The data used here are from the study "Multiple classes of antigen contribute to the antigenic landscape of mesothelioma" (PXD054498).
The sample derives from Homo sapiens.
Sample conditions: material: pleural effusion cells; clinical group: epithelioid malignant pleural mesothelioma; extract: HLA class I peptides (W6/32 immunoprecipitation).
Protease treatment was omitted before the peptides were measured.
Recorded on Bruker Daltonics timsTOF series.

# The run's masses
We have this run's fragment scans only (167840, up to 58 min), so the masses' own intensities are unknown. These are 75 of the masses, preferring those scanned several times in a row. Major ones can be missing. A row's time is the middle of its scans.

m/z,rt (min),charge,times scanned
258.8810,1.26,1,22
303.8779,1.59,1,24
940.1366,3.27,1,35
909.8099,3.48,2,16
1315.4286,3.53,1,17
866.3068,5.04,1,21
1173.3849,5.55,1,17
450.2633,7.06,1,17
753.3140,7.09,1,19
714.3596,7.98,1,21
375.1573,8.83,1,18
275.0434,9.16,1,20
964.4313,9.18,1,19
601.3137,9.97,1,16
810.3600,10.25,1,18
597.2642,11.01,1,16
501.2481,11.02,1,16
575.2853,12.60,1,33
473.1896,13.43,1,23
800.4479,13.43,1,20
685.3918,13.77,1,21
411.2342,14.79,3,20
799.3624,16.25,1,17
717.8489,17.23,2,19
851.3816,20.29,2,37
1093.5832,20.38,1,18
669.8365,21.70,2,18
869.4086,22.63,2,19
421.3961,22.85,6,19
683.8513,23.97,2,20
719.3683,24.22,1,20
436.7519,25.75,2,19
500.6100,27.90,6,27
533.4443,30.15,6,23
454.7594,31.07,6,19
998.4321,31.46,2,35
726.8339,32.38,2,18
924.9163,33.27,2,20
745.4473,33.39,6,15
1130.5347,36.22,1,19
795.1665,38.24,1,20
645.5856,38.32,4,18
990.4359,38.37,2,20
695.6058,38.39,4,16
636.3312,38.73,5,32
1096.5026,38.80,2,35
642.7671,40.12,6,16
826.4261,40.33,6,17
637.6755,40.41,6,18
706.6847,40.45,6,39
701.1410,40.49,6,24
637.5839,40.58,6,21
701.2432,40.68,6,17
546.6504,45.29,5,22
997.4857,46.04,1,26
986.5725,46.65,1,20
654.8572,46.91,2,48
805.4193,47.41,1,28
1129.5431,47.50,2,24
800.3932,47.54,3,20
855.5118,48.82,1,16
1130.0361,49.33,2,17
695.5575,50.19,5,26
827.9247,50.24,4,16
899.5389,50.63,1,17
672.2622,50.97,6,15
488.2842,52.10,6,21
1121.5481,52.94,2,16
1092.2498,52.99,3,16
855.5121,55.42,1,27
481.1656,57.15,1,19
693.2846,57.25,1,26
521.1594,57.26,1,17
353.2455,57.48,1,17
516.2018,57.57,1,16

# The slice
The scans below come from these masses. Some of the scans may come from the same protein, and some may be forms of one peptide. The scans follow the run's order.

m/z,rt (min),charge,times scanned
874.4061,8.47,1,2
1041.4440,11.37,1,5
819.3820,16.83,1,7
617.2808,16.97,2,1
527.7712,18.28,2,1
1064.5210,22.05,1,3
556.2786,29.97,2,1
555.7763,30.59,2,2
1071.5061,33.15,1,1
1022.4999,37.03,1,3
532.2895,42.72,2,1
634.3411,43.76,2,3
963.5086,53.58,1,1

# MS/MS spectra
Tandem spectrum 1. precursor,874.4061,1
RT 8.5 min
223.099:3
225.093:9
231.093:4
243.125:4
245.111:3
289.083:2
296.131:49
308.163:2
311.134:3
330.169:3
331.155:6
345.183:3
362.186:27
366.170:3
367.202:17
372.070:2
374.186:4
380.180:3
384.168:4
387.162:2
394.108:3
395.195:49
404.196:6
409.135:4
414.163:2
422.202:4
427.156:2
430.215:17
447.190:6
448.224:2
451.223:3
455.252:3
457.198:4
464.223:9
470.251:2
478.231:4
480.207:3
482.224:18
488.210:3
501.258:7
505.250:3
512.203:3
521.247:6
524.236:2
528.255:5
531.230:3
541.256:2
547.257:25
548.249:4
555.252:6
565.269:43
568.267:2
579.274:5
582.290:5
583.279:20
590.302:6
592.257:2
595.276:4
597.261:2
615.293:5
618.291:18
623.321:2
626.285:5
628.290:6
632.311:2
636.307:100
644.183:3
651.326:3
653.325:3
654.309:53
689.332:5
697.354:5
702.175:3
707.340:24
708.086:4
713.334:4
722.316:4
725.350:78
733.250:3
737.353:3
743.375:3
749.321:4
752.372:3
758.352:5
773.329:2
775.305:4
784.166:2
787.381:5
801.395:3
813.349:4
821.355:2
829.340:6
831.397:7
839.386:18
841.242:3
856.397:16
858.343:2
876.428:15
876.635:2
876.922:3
Candidate: SHAVSTAAM, probability 0.99
Peak assignments:
m/z 480.207: y5
m/z 579.274: y6
m/z 787.381: y8
m/z 225.093: b2
m/z 296.131: b3
m/z 395.195: b4
m/z 482.224: b5
m/z 583.279: b6
m/z 654.309: b7
m/z 725.350: b8
m/z 632.311: y7-H2O
m/z 464.223: b5-H2O
m/z 565.269: b6-H2O
m/z 636.307: b7-H2O
m/z 707.340: b8-H2O
m/z 367.202: a4
m/z 697.354: a8
m/z 856.397: p-H2O
m/z 308.163: HAV internal
m/z 331.155: STAA internal

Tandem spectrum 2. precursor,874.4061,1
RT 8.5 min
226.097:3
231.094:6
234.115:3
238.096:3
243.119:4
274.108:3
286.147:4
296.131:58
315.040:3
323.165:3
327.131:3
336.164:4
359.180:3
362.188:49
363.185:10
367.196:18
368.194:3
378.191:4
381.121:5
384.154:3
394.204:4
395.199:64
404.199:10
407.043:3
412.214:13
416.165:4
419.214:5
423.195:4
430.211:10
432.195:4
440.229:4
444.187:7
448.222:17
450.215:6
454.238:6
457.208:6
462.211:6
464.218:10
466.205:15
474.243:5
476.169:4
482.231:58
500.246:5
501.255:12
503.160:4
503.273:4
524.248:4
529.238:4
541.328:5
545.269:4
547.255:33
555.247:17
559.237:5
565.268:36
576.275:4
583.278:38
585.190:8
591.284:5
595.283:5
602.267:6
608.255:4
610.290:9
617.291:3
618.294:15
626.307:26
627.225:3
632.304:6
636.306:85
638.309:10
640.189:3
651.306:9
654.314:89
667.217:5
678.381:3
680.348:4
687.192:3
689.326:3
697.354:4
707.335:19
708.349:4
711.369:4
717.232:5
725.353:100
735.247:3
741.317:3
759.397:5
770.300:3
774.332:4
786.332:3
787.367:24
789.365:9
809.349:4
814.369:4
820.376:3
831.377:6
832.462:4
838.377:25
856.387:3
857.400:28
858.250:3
The same precursor as scan 1 and at about the same time. The peaks in common include that scan's b3, b4, b5, b6, b7, b8 and y8.
Candidate: SHAVSTAAM, probability 0.99
Peak assignments:
m/z 787.367: y8
m/z 296.131: b3
m/z 395.199: b4
m/z 482.231: b5
m/z 583.278: b6
m/z 654.314: b7
m/z 725.353: b8
m/z 632.304: y7-H2O
m/z 464.218: b5-H2O
m/z 565.268: b6-H2O
m/z 636.306: b7-H2O
m/z 707.335: b8-H2O
m/z 454.238: a5
m/z 697.354: a8
m/z 856.387: p-H2O
m/z 708.349: b8-H2O iso1

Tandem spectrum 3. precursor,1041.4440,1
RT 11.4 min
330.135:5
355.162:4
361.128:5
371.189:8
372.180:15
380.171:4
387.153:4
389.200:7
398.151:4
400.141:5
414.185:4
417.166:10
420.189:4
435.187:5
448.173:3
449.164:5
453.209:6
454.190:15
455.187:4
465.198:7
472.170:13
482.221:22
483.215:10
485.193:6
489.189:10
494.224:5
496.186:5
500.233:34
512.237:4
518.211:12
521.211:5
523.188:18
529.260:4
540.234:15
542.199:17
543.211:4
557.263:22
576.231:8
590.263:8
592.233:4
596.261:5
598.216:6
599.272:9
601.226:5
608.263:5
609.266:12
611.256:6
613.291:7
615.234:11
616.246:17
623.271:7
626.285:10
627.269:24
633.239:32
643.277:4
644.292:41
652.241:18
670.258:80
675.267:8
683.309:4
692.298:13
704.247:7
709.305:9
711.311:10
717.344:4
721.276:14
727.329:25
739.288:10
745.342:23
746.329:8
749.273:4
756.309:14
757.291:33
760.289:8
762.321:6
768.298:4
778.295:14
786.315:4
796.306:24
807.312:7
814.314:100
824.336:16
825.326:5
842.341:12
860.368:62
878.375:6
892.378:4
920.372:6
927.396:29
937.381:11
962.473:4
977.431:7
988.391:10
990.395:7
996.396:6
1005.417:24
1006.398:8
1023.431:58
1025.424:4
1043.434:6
Candidate: NIGSQGSTDY, probability 0.99
Peak assignments:
m/z 398.151: y3
m/z 542.199: y5
m/z 670.258: y6
m/z 757.291: y7
m/z 814.314: y8
m/z 927.396: y9
m/z 372.180: b4
m/z 500.233: b5
m/z 557.263: b6
m/z 644.292: b7
m/z 745.342: b8
m/z 860.368: b9
m/z 652.241: y6-H2O
m/z 739.288: y7-H2O
m/z 796.306: y8-H2O
m/z 482.221: b5-H2O
m/z 483.215: b5-NH3
m/z 540.234: b6-NH3
m/z 626.285: b7-H2O
m/z 627.269: b7-NH3
m/z 727.329: b8-H2O
m/z 842.341: b9-H2O
m/z 529.260: a6
m/z 717.344: a8
m/z 1023.431: p-H2O
m/z 330.135: GSQG internal
m/z 361.128: GSTD internal
m/z 543.211: y5 iso1

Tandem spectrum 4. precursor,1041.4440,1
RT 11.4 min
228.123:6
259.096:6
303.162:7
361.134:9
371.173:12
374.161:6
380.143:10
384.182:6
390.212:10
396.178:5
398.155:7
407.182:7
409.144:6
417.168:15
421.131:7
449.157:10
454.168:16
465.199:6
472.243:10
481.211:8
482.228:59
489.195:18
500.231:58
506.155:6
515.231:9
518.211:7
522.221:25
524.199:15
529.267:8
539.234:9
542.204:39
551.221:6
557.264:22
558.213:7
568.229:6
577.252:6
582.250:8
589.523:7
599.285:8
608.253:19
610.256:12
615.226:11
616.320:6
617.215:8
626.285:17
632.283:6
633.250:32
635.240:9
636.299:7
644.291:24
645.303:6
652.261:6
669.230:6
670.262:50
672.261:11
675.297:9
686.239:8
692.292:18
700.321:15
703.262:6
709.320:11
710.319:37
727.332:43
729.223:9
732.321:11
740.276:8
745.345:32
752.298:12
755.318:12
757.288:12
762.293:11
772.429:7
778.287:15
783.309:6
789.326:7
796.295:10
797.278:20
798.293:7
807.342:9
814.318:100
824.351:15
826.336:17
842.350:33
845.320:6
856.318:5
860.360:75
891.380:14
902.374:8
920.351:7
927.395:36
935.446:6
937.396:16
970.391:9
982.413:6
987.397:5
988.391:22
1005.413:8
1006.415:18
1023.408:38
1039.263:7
Same precursor as scan 3 and at about the same time. Shared peaks include scan 3's b8, b9, y3, y5, y6, y7, y8 and y9.
Candidate: NIGSQGSTDY, probability 0.99
Peak assignments:
m/z 398.155: y3
m/z 542.204: y5
m/z 670.262: y6
m/z 757.288: y7
m/z 814.318: y8
m/z 927.395: y9
m/z 228.123: b2
m/z 500.231: b5
m/z 557.264: b6
m/z 644.291: b7
m/z 745.345: b8
m/z 860.360: b9
m/z 380.143: y3-H2O
m/z 524.199: y5-H2O
m/z 652.261: y6-H2O
m/z 740.276: y7-NH3
m/z 796.295: y8-H2O
m/z 797.278: y8-NH3
m/z 482.228: b5-H2O
m/z 539.234: b6-H2O
m/z 626.285: b7-H2O
m/z 727.332: b8-H2O
m/z 842.350: b9-H2O
m/z 472.243: a5
m/z 529.267: a6
m/z 1023.408: p-H2O
m/z 361.134: GSTD internal
m/z 374.161: QGST internal
m/z 645.303: b7 iso1
m/z 798.293: y8-NH3 iso1

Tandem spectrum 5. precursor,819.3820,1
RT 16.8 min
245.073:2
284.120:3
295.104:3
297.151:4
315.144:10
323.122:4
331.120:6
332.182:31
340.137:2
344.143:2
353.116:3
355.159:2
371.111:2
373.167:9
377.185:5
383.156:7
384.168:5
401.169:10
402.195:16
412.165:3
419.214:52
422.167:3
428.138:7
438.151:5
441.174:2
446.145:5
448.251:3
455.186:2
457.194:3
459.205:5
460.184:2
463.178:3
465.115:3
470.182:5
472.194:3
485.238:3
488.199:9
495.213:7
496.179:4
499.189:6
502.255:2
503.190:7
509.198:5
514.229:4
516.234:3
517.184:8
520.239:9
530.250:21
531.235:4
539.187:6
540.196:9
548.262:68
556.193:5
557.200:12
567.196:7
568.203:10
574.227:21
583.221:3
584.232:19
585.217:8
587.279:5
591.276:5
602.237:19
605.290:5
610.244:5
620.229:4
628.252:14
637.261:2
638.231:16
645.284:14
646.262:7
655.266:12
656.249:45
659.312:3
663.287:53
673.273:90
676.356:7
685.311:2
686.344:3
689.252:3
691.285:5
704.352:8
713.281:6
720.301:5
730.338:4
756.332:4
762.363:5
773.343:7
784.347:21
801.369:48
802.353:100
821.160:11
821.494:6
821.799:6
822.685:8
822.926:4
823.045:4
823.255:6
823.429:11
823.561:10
Candidate: VEDGSNAK, probability 0.95
Peak assignments:
m/z 332.182: y3
m/z 419.214: y4
m/z 591.276: y6
m/z 720.301: y7
m/z 344.143: b3
m/z 401.169: b4
m/z 488.199: b5
m/z 602.237: b6
m/z 673.273: b7
m/z 402.195: y4-NH3
m/z 459.205: y5-NH3
m/z 574.227: y6-NH3
m/z 383.156: b4-H2O
m/z 470.182: b5-H2O
m/z 584.232: b6-H2O
m/z 585.217: b6-NH3
m/z 655.266: b7-H2O
m/z 656.249: b7-NH3
m/z 373.167: a4
m/z 645.284: a7
m/z 801.369: p-H2O
m/z 802.353: p-NH3
m/z 245.073: ED internal

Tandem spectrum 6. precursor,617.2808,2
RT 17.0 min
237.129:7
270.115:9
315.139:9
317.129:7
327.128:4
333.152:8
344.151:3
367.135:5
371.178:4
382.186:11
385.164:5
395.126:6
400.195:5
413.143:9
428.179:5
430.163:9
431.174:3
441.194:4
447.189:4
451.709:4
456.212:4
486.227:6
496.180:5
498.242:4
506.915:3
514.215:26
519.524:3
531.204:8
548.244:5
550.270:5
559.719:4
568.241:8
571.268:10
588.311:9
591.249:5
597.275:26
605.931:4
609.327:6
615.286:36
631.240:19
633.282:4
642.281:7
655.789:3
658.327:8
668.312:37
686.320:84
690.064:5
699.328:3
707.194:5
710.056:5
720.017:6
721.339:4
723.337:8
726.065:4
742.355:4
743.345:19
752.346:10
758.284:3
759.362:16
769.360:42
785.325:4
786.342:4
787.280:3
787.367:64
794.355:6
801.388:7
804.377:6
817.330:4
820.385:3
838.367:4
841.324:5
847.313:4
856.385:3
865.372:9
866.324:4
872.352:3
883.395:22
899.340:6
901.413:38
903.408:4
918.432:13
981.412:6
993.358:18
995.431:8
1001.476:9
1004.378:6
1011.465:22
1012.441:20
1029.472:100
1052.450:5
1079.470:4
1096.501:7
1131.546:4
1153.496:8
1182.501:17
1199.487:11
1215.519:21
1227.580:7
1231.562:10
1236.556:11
Candidate: HVYNTATNQW, probability 0.99
Peak assignments:
m/z 333.152: y2
m/z 447.189: y3
m/z 548.244: y4
m/z 1096.501: y9
m/z 237.129: b2
m/z 400.195: b3
m/z 615.286: b5
m/z 686.320: b6
m/z 787.367: b7
m/z 901.413: b8
m/z 1029.472: b9
m/z 315.139: y2-H2O
m/z 430.163: y3-NH3
m/z 817.330: y7-NH3
m/z 1079.470: y9-NH3
m/z 382.186: b3-H2O
m/z 597.275: b5-H2O
m/z 668.312: b6-H2O
m/z 769.360: b7-H2O
m/z 883.395: b8-H2O
m/z 1011.465: b9-H2O
m/z 1012.441: b9-NH3
m/z 658.327: a6
m/z 759.362: a7
m/z 1001.476: a9
m/z 344.151: TNQ internal
m/z 431.174: y3-NH3 iso1

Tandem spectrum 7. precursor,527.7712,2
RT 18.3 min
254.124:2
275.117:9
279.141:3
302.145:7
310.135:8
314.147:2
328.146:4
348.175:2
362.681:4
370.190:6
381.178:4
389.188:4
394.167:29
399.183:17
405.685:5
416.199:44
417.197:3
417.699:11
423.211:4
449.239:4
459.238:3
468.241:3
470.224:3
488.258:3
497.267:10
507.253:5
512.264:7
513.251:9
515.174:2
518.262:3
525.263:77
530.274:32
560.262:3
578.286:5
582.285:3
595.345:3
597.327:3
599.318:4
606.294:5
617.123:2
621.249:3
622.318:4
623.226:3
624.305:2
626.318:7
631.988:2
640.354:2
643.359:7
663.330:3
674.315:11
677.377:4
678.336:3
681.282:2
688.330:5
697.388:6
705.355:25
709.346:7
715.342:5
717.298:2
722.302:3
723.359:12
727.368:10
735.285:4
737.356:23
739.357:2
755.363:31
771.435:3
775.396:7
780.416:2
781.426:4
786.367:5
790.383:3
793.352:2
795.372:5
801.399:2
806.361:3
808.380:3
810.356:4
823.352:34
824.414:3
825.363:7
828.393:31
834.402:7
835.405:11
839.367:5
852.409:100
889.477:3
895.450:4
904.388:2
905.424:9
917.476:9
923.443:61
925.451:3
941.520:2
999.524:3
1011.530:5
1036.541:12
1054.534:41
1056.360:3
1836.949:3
Candidate: HHHLPTEAL, probability 0.99
Peak assignments:
m/z 530.274: y5
m/z 643.359: y6
m/z 780.416: y7
m/z 917.476: y8
m/z 459.238: y8 2+
m/z 275.117: b2
m/z 525.263: b4
m/z 622.318: b5
m/z 723.359: b6
m/z 852.409: b7
m/z 923.443: b8
m/z 512.264: y5-H2O
m/z 394.167: b3-H2O
m/z 507.253: b4-H2O
m/z 254.124: b4-H2O 2+
m/z 705.355: b6-H2O
m/z 834.402: b7-H2O
m/z 417.699: b7-H2O 2+
m/z 905.424: b8-H2O
m/z 497.267: a4
m/z 824.414: a7
m/z 895.450: a8
m/z 1054.534: p
m/z 310.135: PTE-H2O internal
m/z 328.146: PTE internal
m/z 399.183: PTEA internal
m/z 449.239: HLPT internal

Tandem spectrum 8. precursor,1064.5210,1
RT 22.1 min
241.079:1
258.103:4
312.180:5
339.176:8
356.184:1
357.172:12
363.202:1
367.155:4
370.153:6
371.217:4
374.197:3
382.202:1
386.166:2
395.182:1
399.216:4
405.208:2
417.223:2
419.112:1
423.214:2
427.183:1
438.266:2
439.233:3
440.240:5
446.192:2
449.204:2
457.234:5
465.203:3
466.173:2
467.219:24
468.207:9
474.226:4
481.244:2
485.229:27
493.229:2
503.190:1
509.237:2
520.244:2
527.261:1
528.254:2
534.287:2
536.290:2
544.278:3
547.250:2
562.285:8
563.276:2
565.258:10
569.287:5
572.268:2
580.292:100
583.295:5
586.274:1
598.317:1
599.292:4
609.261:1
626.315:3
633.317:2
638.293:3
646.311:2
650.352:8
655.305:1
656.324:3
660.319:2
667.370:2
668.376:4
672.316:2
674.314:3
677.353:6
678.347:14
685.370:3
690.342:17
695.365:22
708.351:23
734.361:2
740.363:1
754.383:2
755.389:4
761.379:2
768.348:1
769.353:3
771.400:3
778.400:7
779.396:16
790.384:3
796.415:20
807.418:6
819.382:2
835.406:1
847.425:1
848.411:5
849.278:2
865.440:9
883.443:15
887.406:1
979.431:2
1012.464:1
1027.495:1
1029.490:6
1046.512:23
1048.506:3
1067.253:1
Candidate: QEVQPITSY, probability 0.99
Peak assignments:
m/z 370.153: y3
m/z 580.292: y5
m/z 708.351: y6
m/z 807.418: y7
m/z 258.103: b2
m/z 357.172: b3
m/z 485.229: b4
m/z 695.365: b6
m/z 796.415: b7
m/z 883.443: b8
m/z 562.285: y5-H2O
m/z 690.342: y6-H2O
m/z 790.384: y7-NH3
m/z 467.219: b4-H2O
m/z 468.207: b4-NH3
m/z 565.258: b5-NH3
m/z 677.353: b6-H2O
m/z 678.347: b6-NH3
m/z 778.400: b7-H2O
m/z 779.396: b7-NH3
m/z 865.440: b8-H2O
m/z 457.234: a4
m/z 667.370: a6
m/z 1046.512: p-H2O
m/z 399.216: PITS internal
m/z 438.266: VQPI internal
m/z 440.240: QPIT internal

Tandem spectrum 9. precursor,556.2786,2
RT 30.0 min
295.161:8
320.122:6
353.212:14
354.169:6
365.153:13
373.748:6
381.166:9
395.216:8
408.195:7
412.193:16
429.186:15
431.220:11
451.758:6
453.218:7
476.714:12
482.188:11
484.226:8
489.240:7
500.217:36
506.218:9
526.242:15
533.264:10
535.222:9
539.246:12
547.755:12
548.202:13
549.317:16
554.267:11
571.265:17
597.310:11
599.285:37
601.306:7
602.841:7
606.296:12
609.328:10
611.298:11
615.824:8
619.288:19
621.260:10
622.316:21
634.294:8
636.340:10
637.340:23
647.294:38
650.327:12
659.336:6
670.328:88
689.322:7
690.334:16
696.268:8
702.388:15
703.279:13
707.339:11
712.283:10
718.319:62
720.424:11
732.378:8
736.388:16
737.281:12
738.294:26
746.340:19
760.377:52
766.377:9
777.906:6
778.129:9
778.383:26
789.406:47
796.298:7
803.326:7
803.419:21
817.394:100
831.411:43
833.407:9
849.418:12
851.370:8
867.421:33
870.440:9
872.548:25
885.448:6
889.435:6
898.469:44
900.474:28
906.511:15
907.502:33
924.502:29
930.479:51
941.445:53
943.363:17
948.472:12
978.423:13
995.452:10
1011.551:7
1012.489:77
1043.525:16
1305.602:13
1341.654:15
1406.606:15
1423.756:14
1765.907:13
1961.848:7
Candidate: VAYQHAFLY, probability 0.99
Peak assignments:
m/z 295.161: y2
m/z 650.327: y5
m/z 778.383: y6
m/z 941.445: y7
m/z 1012.489: y8
m/z 599.285: b5
m/z 670.328: b6
m/z 817.394: b7
m/z 930.479: b8
m/z 995.452: y8-NH3
m/z 789.406: a7
m/z 429.186: YQH internal
m/z 484.226: QHAF internal
m/z 500.217: AYQH internal

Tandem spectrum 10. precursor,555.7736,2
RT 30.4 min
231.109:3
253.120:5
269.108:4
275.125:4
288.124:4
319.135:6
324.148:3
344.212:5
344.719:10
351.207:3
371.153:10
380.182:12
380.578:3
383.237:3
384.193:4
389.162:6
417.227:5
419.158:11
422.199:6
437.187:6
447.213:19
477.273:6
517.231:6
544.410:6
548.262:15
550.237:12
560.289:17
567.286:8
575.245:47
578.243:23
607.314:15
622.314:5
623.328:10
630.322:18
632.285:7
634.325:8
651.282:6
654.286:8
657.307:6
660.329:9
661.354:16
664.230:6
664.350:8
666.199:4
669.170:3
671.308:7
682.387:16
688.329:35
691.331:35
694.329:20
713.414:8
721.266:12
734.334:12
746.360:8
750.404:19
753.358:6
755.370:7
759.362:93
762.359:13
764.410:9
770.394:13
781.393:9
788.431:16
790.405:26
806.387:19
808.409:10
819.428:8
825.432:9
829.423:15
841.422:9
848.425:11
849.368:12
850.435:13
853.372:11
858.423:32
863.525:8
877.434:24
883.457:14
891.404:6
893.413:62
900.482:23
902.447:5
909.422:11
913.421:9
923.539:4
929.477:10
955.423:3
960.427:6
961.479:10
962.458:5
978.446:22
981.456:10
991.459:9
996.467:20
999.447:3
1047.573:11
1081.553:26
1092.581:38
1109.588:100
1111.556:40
Candidate: HHNWIAVAY, probability 0.99
Peak assignments:
m/z 253.120: y2
m/z 275.125: b2
m/z 389.162: b3
m/z 575.245: b4
m/z 288.124: b4 2+
m/z 688.329: b5
m/z 759.362: b6
m/z 380.182: b6 2+
m/z 858.423: b7
m/z 929.477: b8
m/z 819.428: y7-NH3
m/z 371.153: b3-H2O
m/z 671.308: b5-NH3
m/z 841.422: b7-NH3
m/z 660.329: a5

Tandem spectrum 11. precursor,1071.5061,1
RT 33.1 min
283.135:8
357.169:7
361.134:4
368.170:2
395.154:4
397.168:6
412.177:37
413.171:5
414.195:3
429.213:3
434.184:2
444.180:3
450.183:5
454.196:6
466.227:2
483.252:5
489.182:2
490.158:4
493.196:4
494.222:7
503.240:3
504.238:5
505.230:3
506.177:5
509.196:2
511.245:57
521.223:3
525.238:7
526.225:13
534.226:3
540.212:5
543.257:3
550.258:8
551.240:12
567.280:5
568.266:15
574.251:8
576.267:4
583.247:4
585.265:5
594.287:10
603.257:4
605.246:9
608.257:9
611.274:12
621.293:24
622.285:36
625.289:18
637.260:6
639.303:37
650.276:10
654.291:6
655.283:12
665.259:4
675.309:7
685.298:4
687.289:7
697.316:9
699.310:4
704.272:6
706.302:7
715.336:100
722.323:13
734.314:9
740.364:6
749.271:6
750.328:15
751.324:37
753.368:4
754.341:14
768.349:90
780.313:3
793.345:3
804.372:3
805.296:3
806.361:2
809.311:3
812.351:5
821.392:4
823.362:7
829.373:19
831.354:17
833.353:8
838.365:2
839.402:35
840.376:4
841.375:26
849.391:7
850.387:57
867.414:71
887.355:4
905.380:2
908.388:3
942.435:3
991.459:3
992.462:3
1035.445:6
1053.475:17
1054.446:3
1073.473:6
Candidate: ELNPNAEVW, probability 0.99
Peak assignments:
m/z 504.238: y4
m/z 715.336: y6
m/z 829.373: y7
m/z 942.435: y8
m/z 357.169: b3
m/z 568.266: b5
m/z 639.303: b6
m/z 768.349: b7
m/z 867.414: b8
m/z 697.316: y6-H2O
m/z 812.351: y7-NH3
m/z 550.258: b5-H2O
m/z 551.240: b5-NH3
m/z 621.293: b6-H2O
m/z 622.285: b6-NH3
m/z 750.328: b7-H2O
m/z 751.324: b7-NH3
m/z 849.391: b8-H2O
m/z 850.387: b8-NH3
m/z 1053.475: p-H2O
m/z 1054.446: p-NH3
m/z 283.135: PNA internal
m/z 412.177: PNAE internal
m/z 414.195: NAEV internal
m/z 511.245: PNAEV internal

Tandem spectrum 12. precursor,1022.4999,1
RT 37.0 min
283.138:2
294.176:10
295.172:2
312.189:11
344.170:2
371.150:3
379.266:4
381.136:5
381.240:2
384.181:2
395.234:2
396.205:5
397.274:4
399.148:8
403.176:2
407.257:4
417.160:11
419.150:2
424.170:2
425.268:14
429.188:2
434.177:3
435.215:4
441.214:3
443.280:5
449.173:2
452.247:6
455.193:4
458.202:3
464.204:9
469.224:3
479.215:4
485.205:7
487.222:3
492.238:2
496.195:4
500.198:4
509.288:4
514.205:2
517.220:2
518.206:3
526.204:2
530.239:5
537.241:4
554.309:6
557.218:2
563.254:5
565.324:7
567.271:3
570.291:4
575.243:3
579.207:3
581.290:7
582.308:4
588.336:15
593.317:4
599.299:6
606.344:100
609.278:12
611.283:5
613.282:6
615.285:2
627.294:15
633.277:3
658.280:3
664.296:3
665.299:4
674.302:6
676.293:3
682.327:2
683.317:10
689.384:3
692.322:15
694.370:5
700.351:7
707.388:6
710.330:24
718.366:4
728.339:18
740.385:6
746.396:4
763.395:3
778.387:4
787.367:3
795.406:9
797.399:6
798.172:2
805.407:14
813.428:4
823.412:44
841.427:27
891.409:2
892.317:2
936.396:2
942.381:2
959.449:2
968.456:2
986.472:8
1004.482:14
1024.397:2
Candidate: EEGTPLTLY, probability 0.99
Peak assignments:
m/z 295.172: y2
m/z 396.205: y3
m/z 509.288: y4
m/z 606.344: y5
m/z 707.388: y6
m/z 417.160: b4
m/z 514.205: b5
m/z 627.294: b6
m/z 728.339: b7
m/z 841.427: b8
m/z 588.336: y5-H2O
m/z 689.384: y6-H2O
m/z 746.396: y7-H2O
m/z 399.148: b4-H2O
m/z 496.195: b5-H2O
m/z 609.278: b6-H2O
m/z 710.330: b7-H2O
m/z 823.412: b8-H2O
m/z 599.299: a6
m/z 700.351: a7
m/z 813.428: a8
m/z 1004.482: p-H2O
m/z 294.176: TPL-H2O internal
m/z 312.189: TPL internal
m/z 425.268: PLTL internal

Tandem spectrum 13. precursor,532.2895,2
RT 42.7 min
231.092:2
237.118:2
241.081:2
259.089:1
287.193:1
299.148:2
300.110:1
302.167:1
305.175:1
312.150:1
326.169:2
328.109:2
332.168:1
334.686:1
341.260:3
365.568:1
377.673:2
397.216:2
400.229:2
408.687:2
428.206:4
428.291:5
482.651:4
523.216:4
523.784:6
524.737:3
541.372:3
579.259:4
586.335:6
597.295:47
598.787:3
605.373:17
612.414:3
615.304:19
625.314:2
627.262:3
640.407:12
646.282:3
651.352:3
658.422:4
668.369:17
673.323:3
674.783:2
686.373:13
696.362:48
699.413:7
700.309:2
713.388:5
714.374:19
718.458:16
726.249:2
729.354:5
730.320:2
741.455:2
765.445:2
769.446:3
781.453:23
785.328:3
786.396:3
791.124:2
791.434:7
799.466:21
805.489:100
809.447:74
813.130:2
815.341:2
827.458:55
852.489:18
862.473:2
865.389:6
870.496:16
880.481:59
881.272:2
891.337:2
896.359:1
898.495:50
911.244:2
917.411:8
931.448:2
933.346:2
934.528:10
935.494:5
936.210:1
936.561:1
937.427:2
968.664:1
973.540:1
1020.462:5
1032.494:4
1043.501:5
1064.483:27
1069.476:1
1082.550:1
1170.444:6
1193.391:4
Candidate: EESLRVLAF, probability 0.99
Peak assignments:
m/z 605.373: y5
m/z 718.458: y6
m/z 805.489: y7
m/z 934.528: y8
m/z 259.089: b2
m/z 615.304: b5
m/z 714.374: b6
m/z 827.458: b7
m/z 898.495: b8
m/z 241.081: b2-H2O
m/z 328.109: b3-H2O
m/z 597.295: b5-H2O
m/z 299.148: b5-H2O 2+
m/z 696.362: b6-H2O
m/z 809.447: b7-H2O
m/z 880.481: b8-H2O
m/z 686.373: a6
m/z 799.466: a7
m/z 870.496: a8

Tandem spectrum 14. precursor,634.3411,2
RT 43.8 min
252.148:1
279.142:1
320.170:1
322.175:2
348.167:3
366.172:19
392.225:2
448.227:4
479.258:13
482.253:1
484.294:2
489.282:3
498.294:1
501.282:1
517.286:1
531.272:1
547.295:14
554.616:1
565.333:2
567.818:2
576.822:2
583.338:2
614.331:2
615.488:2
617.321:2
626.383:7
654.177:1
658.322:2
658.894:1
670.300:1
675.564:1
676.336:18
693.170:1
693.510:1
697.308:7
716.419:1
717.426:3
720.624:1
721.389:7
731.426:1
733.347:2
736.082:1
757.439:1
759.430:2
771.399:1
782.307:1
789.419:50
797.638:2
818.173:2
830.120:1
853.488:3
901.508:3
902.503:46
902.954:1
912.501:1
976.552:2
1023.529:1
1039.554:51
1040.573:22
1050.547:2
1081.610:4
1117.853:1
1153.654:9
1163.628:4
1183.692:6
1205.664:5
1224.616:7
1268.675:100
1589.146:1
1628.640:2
Candidate: DIHLLEVRSW, probability 0.99
Peak assignments:
m/z 448.227: y3
m/z 547.295: y4
m/z 676.336: y5
m/z 789.419: y6
m/z 902.503: y7
m/z 1039.554: y8
m/z 576.822: y9 2+
m/z 366.172: b3
m/z 479.258: b4
m/z 721.389: b6
m/z 976.552: b8
m/z 658.322: y5-H2O
m/z 567.818: y9-H2O 2+
m/z 348.167: b3-H2O
m/z 498.294: LEVR internal
m/z 1040.573: y8 iso1

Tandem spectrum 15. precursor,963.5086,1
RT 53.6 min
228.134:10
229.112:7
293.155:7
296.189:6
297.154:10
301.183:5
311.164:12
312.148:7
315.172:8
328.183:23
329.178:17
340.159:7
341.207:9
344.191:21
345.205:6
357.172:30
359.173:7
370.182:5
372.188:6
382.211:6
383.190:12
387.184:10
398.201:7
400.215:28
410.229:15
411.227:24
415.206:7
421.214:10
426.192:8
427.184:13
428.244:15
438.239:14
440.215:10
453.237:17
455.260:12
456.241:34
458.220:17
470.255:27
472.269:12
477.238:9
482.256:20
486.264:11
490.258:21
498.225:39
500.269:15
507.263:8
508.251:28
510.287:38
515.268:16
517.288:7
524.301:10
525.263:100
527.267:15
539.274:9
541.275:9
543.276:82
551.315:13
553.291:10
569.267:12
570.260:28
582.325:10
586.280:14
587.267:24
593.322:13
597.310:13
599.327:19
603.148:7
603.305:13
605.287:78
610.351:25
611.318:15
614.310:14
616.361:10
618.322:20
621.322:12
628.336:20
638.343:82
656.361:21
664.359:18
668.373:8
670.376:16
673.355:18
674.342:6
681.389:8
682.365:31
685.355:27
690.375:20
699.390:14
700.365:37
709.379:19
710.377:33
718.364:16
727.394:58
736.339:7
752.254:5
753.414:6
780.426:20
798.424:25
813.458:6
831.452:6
Candidate: DIVQSLAAF, probability 0.99
Peak assignments:
m/z 229.112: b2
m/z 328.183: b3
m/z 456.241: b4
m/z 543.276: b5
m/z 656.361: b6
m/z 727.394: b7
m/z 798.424: b8
m/z 490.258: y5-H2O
m/z 618.322: y6-H2O
m/z 718.364: y7-NH3
m/z 831.452: y8-NH3
m/z 438.239: b4-H2O
m/z 525.263: b5-H2O
m/z 638.343: b6-H2O
m/z 709.379: b7-H2O
m/z 710.377: b7-NH3
m/z 780.426: b8-H2O
m/z 428.244: a4
m/z 699.390: a7
m/z 311.164: QSL-H2O internal
m/z 329.178: QSL internal
m/z 400.215: QSLA internal

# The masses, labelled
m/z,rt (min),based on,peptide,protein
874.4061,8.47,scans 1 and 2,SHAVSTAAM,HCFC1
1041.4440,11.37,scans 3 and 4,NIGSQGSTDY,TRIM21
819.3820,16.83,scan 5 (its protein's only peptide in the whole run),VEDGSNAK,ANGPTL5 (rests on one peptide)
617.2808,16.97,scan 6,HVYNTATNQW,HCFC1 (or a close relative)
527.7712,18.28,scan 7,HHHLPTEAL,HCFC1
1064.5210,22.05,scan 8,QEVQPITSY,SHKBP1
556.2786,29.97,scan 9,VAYQHAFLY,NOC2L
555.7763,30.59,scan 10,HHNWIAVAY,SHKBP1
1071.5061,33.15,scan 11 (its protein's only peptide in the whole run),ELNPNAEVW,LARP4B (rests on one peptide)
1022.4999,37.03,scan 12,EEGTPLTLY,NOC2L
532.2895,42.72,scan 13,EESLRVLAF,NOC2L
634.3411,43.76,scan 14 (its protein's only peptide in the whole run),DIHLLEVRSW,LGALS8 (rests on one peptide)
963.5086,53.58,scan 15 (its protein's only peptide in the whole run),DIVQSLAAF,BFAR (rests on one peptide)

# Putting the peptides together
- Scans 1, 2, 6 and 7: 3 peptides of Host cell factor 1 (HCFC1, P51610). These scans cover residues 60-69, 1234-1242 and 1709-1717 of its 2035 residues. 1 of the peptides could also come from a close relative.
- Scans 8 and 10: 2 peptides of SH3KBP1-binding protein 1 (SHKBP1, Q8TBC3). These scans cover residues 202-210 and 322-330 of its 707 residues.
- Scans 9, 12 and 13: 3 peptides of Nucleolar complex protein 2 homolog (NOC2L, Q9Y3T9). These scans cover residues 306-314, 372-380 and 610-618 of its 749 residues.